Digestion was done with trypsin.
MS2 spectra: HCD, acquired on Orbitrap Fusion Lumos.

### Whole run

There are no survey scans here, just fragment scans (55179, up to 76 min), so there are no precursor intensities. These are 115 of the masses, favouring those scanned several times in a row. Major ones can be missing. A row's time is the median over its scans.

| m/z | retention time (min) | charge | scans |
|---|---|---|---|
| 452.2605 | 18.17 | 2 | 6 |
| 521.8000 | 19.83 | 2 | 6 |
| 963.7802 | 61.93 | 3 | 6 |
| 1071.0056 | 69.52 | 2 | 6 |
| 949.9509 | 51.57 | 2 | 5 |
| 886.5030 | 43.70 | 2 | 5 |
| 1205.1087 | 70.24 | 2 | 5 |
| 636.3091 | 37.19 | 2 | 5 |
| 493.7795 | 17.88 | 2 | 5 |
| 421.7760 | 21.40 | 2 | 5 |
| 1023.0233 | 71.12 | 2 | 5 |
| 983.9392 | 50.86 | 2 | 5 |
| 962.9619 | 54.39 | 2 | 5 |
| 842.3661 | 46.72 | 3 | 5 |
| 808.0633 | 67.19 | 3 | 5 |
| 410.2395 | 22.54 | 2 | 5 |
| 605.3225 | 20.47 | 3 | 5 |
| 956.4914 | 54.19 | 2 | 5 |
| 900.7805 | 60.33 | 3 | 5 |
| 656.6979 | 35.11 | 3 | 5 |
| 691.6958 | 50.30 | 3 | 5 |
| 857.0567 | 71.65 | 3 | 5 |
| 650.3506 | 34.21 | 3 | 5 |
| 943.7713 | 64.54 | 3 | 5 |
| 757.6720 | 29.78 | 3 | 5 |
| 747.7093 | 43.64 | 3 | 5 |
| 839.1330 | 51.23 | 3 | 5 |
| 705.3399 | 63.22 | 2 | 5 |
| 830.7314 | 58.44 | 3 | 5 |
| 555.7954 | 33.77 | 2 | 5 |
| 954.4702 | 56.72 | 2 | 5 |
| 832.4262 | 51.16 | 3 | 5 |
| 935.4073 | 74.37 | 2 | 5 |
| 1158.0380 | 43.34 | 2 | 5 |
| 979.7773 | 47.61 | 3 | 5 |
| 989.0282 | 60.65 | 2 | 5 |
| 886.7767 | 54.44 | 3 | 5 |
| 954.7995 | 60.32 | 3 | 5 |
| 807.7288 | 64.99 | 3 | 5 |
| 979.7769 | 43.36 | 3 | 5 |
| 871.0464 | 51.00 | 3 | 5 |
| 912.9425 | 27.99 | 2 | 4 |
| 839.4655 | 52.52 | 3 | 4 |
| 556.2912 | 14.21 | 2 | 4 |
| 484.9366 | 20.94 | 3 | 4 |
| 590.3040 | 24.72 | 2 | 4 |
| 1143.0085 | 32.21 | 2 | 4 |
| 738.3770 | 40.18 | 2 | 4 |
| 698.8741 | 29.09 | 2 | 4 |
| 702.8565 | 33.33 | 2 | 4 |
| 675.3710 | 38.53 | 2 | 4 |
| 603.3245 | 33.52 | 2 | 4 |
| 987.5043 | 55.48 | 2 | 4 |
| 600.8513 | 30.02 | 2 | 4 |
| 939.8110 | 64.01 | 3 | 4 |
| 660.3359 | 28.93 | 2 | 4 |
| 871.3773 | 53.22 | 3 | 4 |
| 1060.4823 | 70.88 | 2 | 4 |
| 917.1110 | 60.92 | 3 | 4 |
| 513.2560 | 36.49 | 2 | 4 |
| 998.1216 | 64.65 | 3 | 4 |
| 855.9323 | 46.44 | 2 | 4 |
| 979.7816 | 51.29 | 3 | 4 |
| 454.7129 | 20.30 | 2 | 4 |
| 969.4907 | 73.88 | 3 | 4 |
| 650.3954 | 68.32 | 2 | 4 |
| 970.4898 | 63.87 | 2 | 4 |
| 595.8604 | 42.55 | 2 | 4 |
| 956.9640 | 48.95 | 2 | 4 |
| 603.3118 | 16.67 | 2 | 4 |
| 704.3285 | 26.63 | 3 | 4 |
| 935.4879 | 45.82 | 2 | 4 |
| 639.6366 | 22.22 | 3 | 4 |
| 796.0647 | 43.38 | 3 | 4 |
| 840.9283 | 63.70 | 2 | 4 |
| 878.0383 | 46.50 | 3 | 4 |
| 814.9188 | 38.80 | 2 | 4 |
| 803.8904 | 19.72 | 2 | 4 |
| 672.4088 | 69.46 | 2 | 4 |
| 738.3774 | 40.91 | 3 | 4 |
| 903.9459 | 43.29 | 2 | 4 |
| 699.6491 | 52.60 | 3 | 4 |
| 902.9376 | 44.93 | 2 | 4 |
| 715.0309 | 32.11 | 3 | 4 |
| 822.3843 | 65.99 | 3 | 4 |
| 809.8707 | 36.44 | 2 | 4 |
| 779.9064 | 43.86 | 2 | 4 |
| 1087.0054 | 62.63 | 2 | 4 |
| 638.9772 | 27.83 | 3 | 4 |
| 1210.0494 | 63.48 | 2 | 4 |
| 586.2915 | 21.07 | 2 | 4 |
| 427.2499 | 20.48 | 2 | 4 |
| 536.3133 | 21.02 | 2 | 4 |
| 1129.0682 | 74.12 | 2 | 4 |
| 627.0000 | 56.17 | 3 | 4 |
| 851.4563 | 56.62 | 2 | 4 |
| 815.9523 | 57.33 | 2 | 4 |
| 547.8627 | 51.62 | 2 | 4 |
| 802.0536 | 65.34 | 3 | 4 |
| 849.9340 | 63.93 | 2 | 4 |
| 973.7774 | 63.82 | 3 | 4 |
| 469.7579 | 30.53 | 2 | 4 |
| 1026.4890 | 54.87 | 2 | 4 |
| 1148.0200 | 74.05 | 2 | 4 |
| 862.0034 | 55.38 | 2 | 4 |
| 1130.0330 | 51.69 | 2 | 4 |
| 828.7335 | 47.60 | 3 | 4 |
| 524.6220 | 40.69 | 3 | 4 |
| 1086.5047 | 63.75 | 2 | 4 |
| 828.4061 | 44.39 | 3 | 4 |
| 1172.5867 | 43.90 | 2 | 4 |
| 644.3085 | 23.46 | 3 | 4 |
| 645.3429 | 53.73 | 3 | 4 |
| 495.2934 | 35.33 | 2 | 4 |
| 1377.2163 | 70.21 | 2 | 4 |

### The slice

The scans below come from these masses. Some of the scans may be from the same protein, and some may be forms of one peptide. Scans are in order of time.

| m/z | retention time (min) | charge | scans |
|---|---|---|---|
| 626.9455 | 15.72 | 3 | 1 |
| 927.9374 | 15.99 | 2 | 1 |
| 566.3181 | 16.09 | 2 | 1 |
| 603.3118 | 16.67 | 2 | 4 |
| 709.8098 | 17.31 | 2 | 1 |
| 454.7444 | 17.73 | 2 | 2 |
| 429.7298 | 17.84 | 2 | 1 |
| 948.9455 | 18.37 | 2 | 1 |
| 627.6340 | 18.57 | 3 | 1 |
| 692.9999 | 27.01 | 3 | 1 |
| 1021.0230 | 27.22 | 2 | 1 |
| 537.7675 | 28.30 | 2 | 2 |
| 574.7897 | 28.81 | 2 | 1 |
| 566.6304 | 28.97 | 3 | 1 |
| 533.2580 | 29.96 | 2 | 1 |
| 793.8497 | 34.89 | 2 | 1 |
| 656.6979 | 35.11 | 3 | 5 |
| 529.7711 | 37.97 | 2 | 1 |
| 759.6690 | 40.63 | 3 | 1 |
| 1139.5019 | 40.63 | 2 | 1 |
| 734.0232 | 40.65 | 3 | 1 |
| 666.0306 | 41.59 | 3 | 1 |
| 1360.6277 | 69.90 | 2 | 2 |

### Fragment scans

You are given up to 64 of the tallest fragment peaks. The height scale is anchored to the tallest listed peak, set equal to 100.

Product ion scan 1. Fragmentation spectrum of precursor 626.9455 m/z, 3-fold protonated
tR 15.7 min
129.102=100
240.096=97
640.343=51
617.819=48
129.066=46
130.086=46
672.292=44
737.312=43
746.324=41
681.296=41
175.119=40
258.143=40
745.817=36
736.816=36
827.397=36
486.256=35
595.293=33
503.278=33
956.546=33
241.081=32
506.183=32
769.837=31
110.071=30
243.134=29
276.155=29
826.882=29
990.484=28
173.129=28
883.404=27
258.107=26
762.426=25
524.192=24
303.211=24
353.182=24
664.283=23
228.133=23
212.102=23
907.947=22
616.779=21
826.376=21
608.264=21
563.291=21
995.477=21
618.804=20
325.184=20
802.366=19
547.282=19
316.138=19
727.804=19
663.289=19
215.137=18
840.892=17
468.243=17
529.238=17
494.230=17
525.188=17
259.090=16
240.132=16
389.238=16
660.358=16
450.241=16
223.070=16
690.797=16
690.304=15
Interpreted peaks: 276.155 y2; 389.238 y3; 503.278 y4; 640.343 y5; 258.107 b2; 524.192 b4; 129.102 y1-H2O; 130.086 y1-NH3; 258.143 y2-H2O; 486.256 y4-NH3; 745.817 y12-H2O²⁺; 802.366 y13-H2O²⁺; 240.096 b2-H2O; 241.081 b2-NH3; 353.182 b3-H2O; 506.183 b4-H2O; 110.071 imm H; 746.324 y12-H2O²⁺ M+1
Top candidate: EQLEEEEEAKHNLEK and an aluminium ion in place of three protons (+23.958 Da), position not fixed by the fragments
How sure: low, 40%

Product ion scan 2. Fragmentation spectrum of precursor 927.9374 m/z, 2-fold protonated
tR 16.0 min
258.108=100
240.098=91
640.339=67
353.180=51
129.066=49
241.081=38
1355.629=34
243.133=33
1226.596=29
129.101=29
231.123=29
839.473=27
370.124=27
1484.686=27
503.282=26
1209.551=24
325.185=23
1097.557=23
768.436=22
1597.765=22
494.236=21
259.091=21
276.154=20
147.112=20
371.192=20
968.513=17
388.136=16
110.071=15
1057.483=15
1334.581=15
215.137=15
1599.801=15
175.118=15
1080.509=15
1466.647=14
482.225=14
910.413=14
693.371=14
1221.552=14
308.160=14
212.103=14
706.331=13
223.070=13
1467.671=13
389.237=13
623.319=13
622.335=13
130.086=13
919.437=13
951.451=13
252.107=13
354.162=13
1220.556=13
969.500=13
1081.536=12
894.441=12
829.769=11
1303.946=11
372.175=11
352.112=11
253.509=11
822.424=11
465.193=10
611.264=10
Interpreted peaks: 147.112 y1; 276.154 y2; 389.237 y3; 503.282 y4; 640.339 y5; 768.436 y6; 839.473 y7; 968.513 y8; 1097.557 y9; 1226.596 y10; 1355.629 y11; 1484.686 y12; 1597.765 y13; 258.108 b2; 371.192 b3; 1466.647 b12; 129.101 y1-H2O; 130.086 y1-NH3; 622.335 y5-H2O; 623.319 y5-NH3; 1467.671 y12-NH3; 240.098 b2-H2O; 241.081 b2-NH3; 353.180 b3-H2O; 354.162 b3-NH3; 482.225 b4-H2O; 611.264 b5-H2O; 1334.581 b11-H2O; 215.137 internal LE-CO; 243.133 internal LE; 252.107 internal HN; 259.091 internal EE; 370.124 internal EEE-H2O; 372.175 internal LEE; 388.136 internal EEE; 494.236 internal HNLE; 110.071 imm H
Top candidate: EQLEEEEEAKHNLEK
How sure: very high, 99%

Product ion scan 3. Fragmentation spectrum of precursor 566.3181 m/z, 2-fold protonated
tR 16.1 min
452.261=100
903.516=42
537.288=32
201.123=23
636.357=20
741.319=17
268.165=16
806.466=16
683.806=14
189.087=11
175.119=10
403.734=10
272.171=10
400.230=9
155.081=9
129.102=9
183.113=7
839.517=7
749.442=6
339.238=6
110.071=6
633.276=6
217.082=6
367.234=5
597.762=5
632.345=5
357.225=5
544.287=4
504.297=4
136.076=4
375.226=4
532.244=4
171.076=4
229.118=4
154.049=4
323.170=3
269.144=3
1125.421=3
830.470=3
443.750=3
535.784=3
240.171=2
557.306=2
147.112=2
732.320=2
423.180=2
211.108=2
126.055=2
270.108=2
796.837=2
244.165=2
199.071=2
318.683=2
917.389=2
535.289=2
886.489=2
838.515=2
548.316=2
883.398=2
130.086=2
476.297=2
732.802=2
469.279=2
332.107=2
Interpreted peaks: 175.119 y1; 272.171 y2; 400.230 y3; 537.288 y4; 636.357 y5; 318.683 y5²⁺; 749.442 y6; 375.226 y6²⁺; 806.466 y7; 403.734 y7²⁺; 903.516 y8; 452.261 y8²⁺; 229.118 b2; 886.489 y8-NH3; 443.750 y8-NH3²⁺; 211.108 b2-H2O; 201.123 a2; 557.306 parent-H2O²⁺; 155.081 internal PG; 268.165 internal PGL; 367.234 internal VPGL; 110.071 imm H
Top candidate: EVPGLVHQPR
How sure: very high, 99%

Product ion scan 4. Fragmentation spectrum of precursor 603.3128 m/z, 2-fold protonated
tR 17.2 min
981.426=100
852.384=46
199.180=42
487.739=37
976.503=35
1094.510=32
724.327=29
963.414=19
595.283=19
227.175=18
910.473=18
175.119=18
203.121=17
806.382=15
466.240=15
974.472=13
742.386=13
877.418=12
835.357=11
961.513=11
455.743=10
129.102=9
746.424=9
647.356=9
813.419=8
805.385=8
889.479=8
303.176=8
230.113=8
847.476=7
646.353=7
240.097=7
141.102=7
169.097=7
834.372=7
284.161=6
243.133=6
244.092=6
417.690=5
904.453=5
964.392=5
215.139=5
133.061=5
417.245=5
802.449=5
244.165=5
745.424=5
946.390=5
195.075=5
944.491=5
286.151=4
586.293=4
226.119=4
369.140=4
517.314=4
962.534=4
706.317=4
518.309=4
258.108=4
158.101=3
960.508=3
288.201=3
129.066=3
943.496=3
Interpreted peaks: 175.119 y1; 288.201 y2; 417.245 y3; 802.449 y7; 889.479 y8; 976.503 y9; 230.113 b2
Top candidate: TQSSSNLAELR
How sure: high, 90%

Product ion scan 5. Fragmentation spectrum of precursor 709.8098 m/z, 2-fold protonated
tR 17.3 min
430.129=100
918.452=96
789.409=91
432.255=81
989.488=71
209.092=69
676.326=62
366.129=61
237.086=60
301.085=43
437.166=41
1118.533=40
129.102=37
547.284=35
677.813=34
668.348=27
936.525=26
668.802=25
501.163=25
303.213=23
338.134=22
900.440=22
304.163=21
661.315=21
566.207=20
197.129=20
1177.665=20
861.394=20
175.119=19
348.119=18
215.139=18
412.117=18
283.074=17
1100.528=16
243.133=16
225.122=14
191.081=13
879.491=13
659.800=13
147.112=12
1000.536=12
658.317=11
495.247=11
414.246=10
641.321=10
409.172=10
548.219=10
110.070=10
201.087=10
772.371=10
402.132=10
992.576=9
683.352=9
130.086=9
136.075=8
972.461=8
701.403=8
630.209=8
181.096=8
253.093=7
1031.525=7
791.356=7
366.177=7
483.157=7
Interpreted peaks: 175.119 y1; 304.163 y2; 661.315 y5; 789.409 y6; 918.452 y7; 501.163 b4; 630.209 b5; 900.440 y7-H2O; 483.157 b4-H2O
Top candidate: [-17.0265]-QMEEEKQQTER
How sure: high, 90%

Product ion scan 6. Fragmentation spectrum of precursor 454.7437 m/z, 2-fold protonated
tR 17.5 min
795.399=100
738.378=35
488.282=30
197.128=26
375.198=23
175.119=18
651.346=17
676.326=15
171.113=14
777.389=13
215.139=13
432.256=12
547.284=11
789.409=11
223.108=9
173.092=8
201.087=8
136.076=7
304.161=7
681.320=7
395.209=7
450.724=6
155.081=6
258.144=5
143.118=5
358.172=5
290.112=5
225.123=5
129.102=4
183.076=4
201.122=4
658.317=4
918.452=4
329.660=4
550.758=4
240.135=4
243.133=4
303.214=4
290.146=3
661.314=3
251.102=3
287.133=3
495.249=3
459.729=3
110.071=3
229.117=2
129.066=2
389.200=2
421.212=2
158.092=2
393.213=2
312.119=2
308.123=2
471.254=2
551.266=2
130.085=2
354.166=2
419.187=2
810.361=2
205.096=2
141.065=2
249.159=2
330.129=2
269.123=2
Interpreted peaks: 175.119 y1; 304.161 y2; 375.198 y3; 488.282 y4; 651.346 y5; 738.378 y6; 795.399 y7; 171.113 b2; 258.144 b3; 421.212 b4; 158.092 y1-NH3; 287.133 y2-NH3; 358.172 y3-NH3; 471.254 y4-NH3; 777.389 y7-H2O; 389.200 y7-H2O²⁺; 240.135 b3-H2O; 143.118 a2; 393.213 a4; 173.092 internal AE-CO; 183.076 internal AE-H2O; 201.087 internal AE; 223.108 internal SY-CO; 251.102 internal SY; 290.112 internal GSY-H2O; 308.123 internal GSY; 136.076 imm Y
Top candidate: IGSYLAER
How sure: very high, 99%

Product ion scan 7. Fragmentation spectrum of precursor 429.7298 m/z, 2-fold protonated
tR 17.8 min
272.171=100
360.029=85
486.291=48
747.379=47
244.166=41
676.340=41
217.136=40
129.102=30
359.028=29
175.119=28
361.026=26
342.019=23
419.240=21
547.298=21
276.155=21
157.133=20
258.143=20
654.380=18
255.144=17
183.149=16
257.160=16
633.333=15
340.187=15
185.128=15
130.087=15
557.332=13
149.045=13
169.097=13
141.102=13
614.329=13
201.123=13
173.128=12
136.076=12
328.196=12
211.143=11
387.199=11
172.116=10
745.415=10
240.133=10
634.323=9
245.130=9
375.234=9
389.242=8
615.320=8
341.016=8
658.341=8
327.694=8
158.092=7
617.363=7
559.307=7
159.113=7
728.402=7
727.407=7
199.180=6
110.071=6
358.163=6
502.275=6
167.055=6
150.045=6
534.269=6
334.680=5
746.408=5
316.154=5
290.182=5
Interpreted peaks: 175.119 y1; 272.171 y2; 387.199 y3; 614.329 y5; 727.407 y6; 245.130 b2; 158.092 y1-NH3; 255.144 y2-NH3; 217.136 a2
Top candidate: MIINDPR
How sure: moderate, 80%

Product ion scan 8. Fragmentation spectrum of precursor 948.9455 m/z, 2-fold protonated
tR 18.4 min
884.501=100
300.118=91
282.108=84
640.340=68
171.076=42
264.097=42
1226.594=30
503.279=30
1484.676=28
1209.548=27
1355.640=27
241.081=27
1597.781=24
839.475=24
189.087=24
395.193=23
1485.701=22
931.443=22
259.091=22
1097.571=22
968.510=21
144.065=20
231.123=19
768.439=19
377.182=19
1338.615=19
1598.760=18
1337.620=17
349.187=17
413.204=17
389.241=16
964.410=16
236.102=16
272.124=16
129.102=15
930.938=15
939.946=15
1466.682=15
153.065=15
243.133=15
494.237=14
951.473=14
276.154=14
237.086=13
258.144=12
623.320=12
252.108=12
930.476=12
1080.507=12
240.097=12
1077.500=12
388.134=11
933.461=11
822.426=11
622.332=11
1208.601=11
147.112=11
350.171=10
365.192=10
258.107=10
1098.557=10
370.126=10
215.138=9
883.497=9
Compared with scan 2, this peptide measures about 42.02 Da heavier. Shared peaks include that scan's y6, y7, y8, y9, y10, y11, y12 and y13. Shifted by that mass: that scan's b2 to 300.118, b3 to 413.204.
Interpreted peaks: 147.112 y1; 276.154 y2; 389.241 y3; 503.279 y4; 640.340 y5; 768.439 y6; 839.475 y7; 968.510 y8; 1097.571 y9; 1226.594 y10; 1355.640 y11; 1484.676 y12; 1597.781 y13; 300.118 b2; 413.204 b3; 129.102 y1-H2O; 258.144 y2-H2O; 622.332 y5-H2O; 623.320 y5-NH3; 951.473 y8-NH3; 1208.601 y10-H2O; 1337.620 y11-H2O; 1338.615 y11-NH3; 1466.682 y12-H2O; 282.108 b2-H2O; 395.193 b3-H2O; 144.065 a1; 272.124 a2; 939.946 parent-H2O²⁺; 215.138 internal LE-CO; 241.081 internal EE-H2O; 243.133 internal LE; 252.108 internal HN; 259.091 internal EE; 365.192 internal HNL; 370.126 internal EEE-H2O; 388.134 internal EEE; 494.237 internal HNLE
Top candidate: [+42.0106]-EQLEEEEEAKHNLEK
How sure: moderate, 80%

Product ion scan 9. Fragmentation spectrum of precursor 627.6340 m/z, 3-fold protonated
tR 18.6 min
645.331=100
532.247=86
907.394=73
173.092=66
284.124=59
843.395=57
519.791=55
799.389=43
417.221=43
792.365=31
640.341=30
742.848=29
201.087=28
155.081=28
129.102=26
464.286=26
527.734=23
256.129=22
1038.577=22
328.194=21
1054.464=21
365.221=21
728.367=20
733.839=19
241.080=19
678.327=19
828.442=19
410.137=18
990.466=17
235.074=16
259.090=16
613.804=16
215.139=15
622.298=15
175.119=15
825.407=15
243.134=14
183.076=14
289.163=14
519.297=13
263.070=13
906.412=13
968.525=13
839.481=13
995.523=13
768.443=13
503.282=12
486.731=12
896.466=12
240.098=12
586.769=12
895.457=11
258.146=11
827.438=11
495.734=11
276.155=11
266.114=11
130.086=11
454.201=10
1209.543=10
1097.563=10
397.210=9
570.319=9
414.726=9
Against scan 2, this peptide measures about 26.02 Da heavier. The peaks in common include that scan's y2, y4, y5, y6, y7, y8 and y9. Shifted by that mass: that scan's b2 to 284.124, b3 to 397.210.
Interpreted peaks: 276.155 y2; 503.282 y4; 640.341 y5; 768.443 y6; 839.481 y7; 968.525 y8; 1097.563 y9; 613.804 y10²⁺; 678.327 y11²⁺; 742.848 y12²⁺; 799.389 y13²⁺; 284.124 b2; 397.210 b3; 129.102 y1-H2O; 130.086 y1-NH3; 258.146 y2-H2O; 733.839 y12-H2O²⁺; 266.114 b2-H2O; 256.129 a2
Top candidate: [+26.0157]-EQLEEEEEAKHNLEK
How sure: high, 85%

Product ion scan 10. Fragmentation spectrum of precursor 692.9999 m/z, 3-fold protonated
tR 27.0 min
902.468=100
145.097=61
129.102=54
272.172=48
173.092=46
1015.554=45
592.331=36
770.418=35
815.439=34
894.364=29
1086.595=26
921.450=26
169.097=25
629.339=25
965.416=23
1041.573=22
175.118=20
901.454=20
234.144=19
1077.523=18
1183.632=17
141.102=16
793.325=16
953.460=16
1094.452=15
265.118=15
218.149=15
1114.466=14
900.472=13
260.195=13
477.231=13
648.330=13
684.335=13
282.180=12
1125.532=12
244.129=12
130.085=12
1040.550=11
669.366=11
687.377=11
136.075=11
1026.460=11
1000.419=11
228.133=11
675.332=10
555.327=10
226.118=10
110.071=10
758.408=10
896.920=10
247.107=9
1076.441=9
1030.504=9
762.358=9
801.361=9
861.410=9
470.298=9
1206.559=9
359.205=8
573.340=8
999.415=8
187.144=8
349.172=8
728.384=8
Interpreted peaks: 218.149 y2; 555.327 y5; 669.366 y6; 770.418 y7; 901.454 y8; 1030.504 y9; 173.092 b2; 900.472 b8; 129.102 y1-H2O; 130.085 y1-NH3; 145.097 a2; 470.298 internal LDKI; 110.071 imm H
Top candidate: TALDKIEEM[+15.9949]EMTNSHLAK
How sure: high, 90%

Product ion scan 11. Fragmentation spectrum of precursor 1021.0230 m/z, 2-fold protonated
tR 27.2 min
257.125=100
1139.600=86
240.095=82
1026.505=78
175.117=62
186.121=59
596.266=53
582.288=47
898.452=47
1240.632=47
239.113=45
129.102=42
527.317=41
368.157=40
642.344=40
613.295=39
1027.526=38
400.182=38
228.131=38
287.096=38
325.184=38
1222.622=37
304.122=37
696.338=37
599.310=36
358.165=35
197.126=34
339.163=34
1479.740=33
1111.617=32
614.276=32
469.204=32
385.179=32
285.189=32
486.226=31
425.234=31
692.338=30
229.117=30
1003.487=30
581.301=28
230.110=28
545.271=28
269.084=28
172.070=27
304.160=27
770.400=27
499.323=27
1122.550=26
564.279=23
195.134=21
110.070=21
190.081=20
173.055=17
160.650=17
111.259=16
Interpreted peaks: 190.081 y2; 304.122 y3; 545.271 y5; 186.121 b2; 285.189 b3; 527.317 b5; 642.344 b6; 770.400 b7; 898.452 b8; 1026.505 b9; 1139.600 b10; 1240.632 b11; 172.070 y2-H2O; 173.055 y2-NH3; 287.096 y3-NH3; 400.182 y4-NH3; 1122.550 b10-NH3; 1222.622 b11-H2O; 1479.740 b13-NH3; 499.323 a5; 385.179 internal QQQ; 486.226 internal TQQQ
Top candidate: GKVEIDQQQLTQQQLNGN
How sure: very high, 99%

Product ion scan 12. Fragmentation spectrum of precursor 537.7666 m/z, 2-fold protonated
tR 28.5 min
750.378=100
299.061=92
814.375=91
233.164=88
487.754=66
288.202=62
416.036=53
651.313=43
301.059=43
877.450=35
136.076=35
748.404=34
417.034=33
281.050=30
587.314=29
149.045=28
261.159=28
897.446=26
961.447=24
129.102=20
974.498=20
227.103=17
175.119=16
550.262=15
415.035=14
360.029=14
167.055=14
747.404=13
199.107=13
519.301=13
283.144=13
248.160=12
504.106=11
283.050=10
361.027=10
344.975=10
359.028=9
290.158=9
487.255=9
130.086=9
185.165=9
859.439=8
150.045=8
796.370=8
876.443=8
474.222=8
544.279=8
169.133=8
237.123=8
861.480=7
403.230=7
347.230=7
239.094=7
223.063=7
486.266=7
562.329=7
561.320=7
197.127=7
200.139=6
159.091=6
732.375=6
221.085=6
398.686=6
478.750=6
Interpreted peaks: 175.119 y1; 288.202 y2; 403.230 y3; 550.262 y4; 651.313 y5; 814.375 y6; 961.447 y7; 261.159 b2; 486.266 y4-CH4SO; 587.314 y5-CH4SO; 750.378 y6-CH4SO; 796.370 y6-H2O; 398.686 y6-H2O²⁺; 897.446 y7-CH4SO; 233.164 a2; 136.076 imm Y
Top candidate: LFYTM[+15.9949]DIR
How sure: very high, 99%
Probable second peptide in the scan: VPEWVDTVK [z=2] - 197.127 b2; 347.230 y3; 561.320 y5; 747.404 y6; 876.443 y7

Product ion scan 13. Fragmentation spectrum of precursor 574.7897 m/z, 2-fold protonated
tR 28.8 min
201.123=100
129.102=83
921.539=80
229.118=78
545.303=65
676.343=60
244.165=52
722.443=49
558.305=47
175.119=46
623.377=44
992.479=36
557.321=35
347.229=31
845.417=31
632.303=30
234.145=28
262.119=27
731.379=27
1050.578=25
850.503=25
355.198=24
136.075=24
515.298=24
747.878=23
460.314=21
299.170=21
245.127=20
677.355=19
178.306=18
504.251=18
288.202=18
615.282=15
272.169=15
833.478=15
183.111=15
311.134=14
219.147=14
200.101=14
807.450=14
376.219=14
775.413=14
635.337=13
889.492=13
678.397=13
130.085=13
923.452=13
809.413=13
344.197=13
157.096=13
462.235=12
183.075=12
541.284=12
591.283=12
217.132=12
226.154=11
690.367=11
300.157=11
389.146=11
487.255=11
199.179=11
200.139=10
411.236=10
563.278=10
Interpreted peaks: 244.165 y2; 504.251 y4; 632.303 y5; 731.379 y6; 845.417 y7; 992.479 y8; 157.096 b2; 130.085 y1-NH3; 226.154 y2-H2O; 355.198 y3-H2O; 615.282 y5-NH3; 129.102 a2; 389.146 internal QME
Top candidate: GVFNVQMEPK
How sure: high, 90%

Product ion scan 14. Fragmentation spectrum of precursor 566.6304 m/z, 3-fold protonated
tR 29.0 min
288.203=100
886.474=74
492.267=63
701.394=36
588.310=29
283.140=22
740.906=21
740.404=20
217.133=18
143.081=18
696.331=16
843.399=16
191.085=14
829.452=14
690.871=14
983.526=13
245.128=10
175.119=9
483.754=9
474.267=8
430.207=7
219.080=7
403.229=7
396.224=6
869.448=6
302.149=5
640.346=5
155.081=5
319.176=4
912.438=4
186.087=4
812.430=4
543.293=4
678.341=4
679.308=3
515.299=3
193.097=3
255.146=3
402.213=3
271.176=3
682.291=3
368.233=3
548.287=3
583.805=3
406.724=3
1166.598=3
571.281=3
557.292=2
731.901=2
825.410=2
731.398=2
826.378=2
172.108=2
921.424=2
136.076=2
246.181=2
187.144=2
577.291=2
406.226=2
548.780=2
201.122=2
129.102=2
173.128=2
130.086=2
Interpreted peaks: -
Top candidate: no peptide assigned

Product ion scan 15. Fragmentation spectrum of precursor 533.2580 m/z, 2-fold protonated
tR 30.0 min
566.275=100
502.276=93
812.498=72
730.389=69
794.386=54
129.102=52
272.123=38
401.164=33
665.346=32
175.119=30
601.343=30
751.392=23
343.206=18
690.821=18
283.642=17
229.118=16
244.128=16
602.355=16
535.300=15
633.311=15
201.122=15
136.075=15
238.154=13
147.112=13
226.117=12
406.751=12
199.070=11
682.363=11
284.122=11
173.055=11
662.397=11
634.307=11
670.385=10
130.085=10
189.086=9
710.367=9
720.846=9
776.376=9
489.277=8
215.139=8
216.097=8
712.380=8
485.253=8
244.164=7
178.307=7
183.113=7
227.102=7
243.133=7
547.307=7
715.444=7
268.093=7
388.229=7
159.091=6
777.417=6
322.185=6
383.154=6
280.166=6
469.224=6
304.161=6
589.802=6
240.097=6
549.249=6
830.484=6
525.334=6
Interpreted peaks: 175.119 y1; 469.224 y3; 566.275 y4; 283.642 y4²⁺; 665.346 y5; 794.386 y6; 173.055 b2; 272.123 b3; 401.164 b4; 502.276 y4-CH4SO; 549.249 y4-NH3; 601.343 y5-CH4SO; 730.389 y6-CH4SO; 776.376 y6-H2O; 383.154 b4-H2O; 244.128 a3
Top candidate: DGVEVPFM[+15.9949]R
How sure: very high, 99%

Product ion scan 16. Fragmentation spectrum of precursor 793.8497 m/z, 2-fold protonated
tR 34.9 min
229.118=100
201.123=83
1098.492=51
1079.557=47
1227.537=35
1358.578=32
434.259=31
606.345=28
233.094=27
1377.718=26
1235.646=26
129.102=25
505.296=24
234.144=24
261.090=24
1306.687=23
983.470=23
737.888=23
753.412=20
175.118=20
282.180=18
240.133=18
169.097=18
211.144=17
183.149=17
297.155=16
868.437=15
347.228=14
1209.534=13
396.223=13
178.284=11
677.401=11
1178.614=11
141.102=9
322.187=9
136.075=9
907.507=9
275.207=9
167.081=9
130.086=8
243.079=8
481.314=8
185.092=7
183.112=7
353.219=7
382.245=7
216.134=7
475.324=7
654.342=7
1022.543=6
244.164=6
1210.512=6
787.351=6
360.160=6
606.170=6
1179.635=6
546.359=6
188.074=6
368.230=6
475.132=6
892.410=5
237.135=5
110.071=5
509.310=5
Interpreted peaks: 234.144 y2; 347.228 y3; 434.259 y4; 505.296 y5; 606.345 y6; 753.412 y7; 868.437 y8; 983.470 y9; 1098.492 y10; 1227.537 y11; 1358.578 y12; 229.118 b2; 360.160 b3; 129.102 y1-H2O; 130.086 y1-NH3; 216.134 y2-H2O; 1209.534 y11-H2O; 1210.512 y11-NH3; 201.123 a2; 233.094 internal EM-CO; 243.079 internal EM-H2O; 261.090 internal EM; 475.132 internal EDDD
Top candidate: VEMEDDDFTASLSK
How sure: very high, 99%

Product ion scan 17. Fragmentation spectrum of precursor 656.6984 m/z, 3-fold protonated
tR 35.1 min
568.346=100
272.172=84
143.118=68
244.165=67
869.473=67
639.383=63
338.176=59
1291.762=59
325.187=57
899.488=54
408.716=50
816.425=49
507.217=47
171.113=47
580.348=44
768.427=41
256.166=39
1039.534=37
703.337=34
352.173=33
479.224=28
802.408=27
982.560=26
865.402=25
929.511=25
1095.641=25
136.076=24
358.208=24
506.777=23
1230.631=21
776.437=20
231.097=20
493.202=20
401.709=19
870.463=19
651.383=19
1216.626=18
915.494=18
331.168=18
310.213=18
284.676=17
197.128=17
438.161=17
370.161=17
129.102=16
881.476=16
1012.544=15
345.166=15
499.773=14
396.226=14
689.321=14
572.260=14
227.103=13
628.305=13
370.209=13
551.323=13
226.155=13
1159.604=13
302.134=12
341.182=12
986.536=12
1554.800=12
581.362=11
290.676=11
Interpreted peaks: 244.165 y2; 358.208 y3; 568.346 y5; 284.676 y5²⁺; 639.383 y6; 768.427 y7; 869.473 y8; 982.560 y9; 1095.641 y10; 899.488 y16²⁺; 171.113 b2; 986.536 b9; 129.102 y1-H2O; 226.155 y2-H2O; 341.182 y3-NH3; 551.323 y5-NH3; 143.118 a2; 302.134 internal TEA; 325.187 internal PLN; 396.226 internal APLN; 493.202 internal PEEH; 703.337 internal PEEHPI
Top candidate: VAPEEHPILLTEAPLNPK
How sure: very high, 99%

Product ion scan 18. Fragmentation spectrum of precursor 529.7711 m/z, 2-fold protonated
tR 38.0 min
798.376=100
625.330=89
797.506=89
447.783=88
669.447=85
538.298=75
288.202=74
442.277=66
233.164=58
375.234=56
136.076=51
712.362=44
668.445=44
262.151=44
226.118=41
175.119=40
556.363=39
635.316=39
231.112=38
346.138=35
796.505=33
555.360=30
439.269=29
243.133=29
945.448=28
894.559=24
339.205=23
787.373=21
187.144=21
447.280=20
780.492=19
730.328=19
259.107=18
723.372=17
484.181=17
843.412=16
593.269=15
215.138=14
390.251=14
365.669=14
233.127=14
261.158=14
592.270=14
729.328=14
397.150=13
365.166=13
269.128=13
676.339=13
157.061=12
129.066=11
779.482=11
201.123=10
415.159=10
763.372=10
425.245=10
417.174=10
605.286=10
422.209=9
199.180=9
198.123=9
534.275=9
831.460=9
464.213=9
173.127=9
Against scan 12, the neutral mass is about 15.99 Da lighter. Recurring here: scan 12's b2, y1 and y2. Shifted by that mass: that scan's y5 to 635.316, y6 to 798.376, y7 to 945.448.
Interpreted peaks: 175.119 y1; 288.202 y2; 635.316 y5; 798.376 y6; 945.448 y7; 261.158 b2; 233.164 a2; 136.076 imm Y
Top candidate: LFYTMDIR
How sure: very high, 99%

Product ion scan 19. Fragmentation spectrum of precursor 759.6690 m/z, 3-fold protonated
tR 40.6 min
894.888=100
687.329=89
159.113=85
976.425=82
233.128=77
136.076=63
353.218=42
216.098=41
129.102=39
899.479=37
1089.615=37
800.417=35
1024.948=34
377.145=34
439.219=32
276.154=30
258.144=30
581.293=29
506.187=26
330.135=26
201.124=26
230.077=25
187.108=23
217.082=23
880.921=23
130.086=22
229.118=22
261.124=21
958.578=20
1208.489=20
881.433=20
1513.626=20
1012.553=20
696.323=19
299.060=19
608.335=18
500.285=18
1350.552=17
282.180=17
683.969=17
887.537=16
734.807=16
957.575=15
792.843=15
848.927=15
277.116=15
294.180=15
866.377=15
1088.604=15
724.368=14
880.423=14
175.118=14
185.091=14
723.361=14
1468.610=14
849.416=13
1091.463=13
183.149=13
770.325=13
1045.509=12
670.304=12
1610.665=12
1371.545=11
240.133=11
Interpreted peaks: 276.154 y2; 439.219 y3; 581.293 y5; 696.323 y6; 792.843 y13²⁺; 866.377 y14²⁺; 894.888 y15²⁺; 976.425 y16²⁺; 1024.948 y17²⁺; 229.118 b2; 129.102 y1-H2O; 130.086 y1-NH3; 258.144 y2-H2O; 201.124 a2; 136.076 imm Y
Top candidate: IDPYGFERPEDFDDAAYEK
How sure: very high, 99%

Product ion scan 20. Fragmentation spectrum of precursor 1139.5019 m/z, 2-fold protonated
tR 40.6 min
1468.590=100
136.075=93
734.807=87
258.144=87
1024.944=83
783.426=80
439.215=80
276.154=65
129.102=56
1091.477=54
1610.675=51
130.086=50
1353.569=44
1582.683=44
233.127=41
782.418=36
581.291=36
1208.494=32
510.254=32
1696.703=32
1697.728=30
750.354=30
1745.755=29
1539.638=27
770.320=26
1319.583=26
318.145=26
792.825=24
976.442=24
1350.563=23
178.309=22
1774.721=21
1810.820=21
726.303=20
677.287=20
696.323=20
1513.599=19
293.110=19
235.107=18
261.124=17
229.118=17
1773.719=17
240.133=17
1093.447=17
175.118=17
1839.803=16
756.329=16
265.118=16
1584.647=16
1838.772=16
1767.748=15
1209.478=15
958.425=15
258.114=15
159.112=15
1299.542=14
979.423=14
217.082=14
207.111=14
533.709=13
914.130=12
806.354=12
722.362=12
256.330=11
Interpreted peaks: 276.154 y2; 439.215 y3; 510.254 y4; 581.291 y5; 696.323 y6; 958.425 y8; 1299.542 y11; 1024.944 y17²⁺; 229.118 b2; 1319.583 b11; 1696.703 b14; 1767.748 b15; 1838.772 b16; 129.102 y1-H2O; 130.086 y1-NH3; 258.144 y2-H2O; 318.145 internal PYG; 750.354 internal PYGFER; 136.075 imm Y
Top candidate: IDPYGFERPEDFDDAAYEK at M+1
How sure: high, 90%

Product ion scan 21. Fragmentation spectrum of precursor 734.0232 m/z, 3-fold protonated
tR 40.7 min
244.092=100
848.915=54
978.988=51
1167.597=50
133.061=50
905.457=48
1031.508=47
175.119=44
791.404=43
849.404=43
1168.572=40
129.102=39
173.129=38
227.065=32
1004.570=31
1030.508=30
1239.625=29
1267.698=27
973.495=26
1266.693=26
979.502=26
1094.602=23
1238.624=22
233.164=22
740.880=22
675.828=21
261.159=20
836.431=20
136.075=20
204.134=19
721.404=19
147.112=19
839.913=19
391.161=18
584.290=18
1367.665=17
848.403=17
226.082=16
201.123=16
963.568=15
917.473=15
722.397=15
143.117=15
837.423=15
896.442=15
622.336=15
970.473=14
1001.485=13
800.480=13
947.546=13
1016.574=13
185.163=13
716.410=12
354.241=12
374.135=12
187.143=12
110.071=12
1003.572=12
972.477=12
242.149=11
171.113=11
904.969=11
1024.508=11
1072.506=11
Interpreted peaks: 175.119 y1; 622.336 y5; 721.404 y6; 836.431 y7; 973.495 y8; 1030.508 y9; 1167.597 y10; 584.290 y10²⁺; 1238.624 y11; 1367.665 y12; 740.880 y13²⁺; 791.404 y14²⁺; 848.915 y15²⁺; 905.457 y16²⁺; 978.988 y17²⁺; 244.092 b2; 391.161 b3; 675.828 y12-NH3²⁺; 839.913 y15-H2O²⁺; 896.442 y16-H2O²⁺; 970.473 y17-NH3²⁺; 226.082 b2-H2O; 227.065 b2-NH3; 374.135 b3-NH3; 110.071 imm H; 1239.625 y11 M+1
Top candidate: DQFLDTLQ[+0.9840]AHGHDVNSFVR
How sure: very high, 98%

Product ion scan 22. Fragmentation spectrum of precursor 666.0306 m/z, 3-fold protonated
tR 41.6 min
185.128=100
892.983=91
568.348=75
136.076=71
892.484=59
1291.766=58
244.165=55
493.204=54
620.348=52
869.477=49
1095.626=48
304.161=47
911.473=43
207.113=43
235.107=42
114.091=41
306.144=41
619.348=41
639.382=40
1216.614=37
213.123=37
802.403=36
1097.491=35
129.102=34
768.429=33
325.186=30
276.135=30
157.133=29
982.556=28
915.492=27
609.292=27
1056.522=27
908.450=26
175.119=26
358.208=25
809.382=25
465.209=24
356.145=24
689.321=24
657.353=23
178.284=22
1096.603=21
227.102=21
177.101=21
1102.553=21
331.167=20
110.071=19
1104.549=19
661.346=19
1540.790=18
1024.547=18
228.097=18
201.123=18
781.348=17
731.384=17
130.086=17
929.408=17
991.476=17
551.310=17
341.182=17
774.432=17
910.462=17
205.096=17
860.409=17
Interpreted peaks: 244.165 y2; 358.208 y3; 568.348 y5; 639.382 y6; 768.429 y7; 869.477 y8; 982.556 y9; 1095.626 y10; 129.102 y1-H2O; 130.086 y1-NH3; 341.182 y3-NH3; 551.310 y5-NH3; 325.186 internal PLN; 356.145 internal PEE; 493.204 internal PEEH; 110.071 imm H
Top candidate: [+27.9949]-VAPEEHPILLTEAPLNPK
How sure: low, 40%

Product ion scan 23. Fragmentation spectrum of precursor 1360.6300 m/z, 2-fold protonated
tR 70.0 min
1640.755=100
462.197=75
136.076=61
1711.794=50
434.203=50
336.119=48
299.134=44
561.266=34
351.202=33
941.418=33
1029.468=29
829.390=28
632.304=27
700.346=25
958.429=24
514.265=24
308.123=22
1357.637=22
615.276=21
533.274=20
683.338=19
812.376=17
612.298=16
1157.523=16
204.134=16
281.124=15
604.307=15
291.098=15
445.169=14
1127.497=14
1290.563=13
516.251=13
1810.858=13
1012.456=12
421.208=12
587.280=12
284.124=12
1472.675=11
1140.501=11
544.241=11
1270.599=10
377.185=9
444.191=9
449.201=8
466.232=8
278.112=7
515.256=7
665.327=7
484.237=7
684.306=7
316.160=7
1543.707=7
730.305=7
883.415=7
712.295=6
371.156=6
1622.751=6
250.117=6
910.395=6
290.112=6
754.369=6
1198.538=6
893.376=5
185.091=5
Interpreted peaks: 204.134 y2; 351.202 y3; 514.265 y4; 700.346 y5; 829.390 y6; 958.429 y7; 1029.468 y8; 1157.523 y9; 1270.599 y10; 1357.637 y11; 1472.675 y12; 1543.707 y13; 1640.755 y14; 1711.794 y15; 1810.858 y16; 336.119 b3; 449.201 b4; 910.395 b8; 1140.501 y9-NH3; 1622.751 y14-H2O; 615.276 b6-H2O; 730.305 b7-NH3; 893.376 b8-NH3; 308.123 a3; 421.208 a4; 185.091 internal PS; 250.117 internal NY-CO; 278.112 internal NY; 281.124 internal PSN-H2O; 284.124 internal PAD; 299.134 internal PSN; 371.156 internal PADS; 445.169 internal EEW; 462.197 internal PSNY; 484.237 internal PADSI; 561.266 internal PSNYV; 612.298 internal PADSIQ; 632.304 internal PSNYVA; 136.076 imm Y
Top candidate: N[+0.9840]GYIPSNYVAPADSIQAEEWYFGK
How sure: high, 95%

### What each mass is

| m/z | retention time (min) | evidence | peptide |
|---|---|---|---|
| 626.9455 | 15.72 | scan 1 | EQLEEEEEAKHNLEK + an aluminium ion in place of three protons (+23.958 Da) (site open) (only a guess) |
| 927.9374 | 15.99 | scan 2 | EQLEEEEEAKHNLEK |
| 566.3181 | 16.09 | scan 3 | EVPGLVHQPR |
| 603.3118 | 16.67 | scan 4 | TQSSSNLAELR |
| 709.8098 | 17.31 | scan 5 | [-17.0265]-QMEEEKQQTER |
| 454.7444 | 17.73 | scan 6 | IGSYLAER |
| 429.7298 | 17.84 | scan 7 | MIINDPR (uncertain) |
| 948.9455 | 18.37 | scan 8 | [+42.0106]-EQLEEEEEAKHNLEK (uncertain) |
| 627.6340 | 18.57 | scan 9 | [+26.0157]-EQLEEEEEAKHNLEK |
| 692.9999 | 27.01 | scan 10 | TALDKIEEM[+15.9949]EMTNSHLAK |
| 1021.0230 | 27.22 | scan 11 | GKVEIDQQQLTQQQLNGN |
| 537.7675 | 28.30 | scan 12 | LFYTM[+15.9949]DIR |
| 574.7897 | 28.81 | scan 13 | GVFNVQMEPK |
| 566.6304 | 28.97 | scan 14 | unlabelled |
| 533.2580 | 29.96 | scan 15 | DGVEVPFM[+15.9949]R |
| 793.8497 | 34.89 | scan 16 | VEMEDDDFTASLSK |
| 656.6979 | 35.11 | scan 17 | VAPEEHPILLTEAPLNPK |
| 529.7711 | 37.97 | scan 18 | LFYTMDIR |
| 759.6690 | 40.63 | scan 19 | IDPYGFERPEDFDDAAYEK |
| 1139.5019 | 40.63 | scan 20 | IDPYGFERPEDFDDAAYEK at M+1 |
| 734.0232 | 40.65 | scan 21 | DQFLDTLQ[+0.9840]AHGHDVNSFVR |
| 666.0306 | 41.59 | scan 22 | [+27.9949]-VAPEEHPILLTEAPLNPK (only a guess) |
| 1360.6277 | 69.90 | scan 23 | N[+0.9840]GYIPSNYVAPADSIQAEEWYFGK |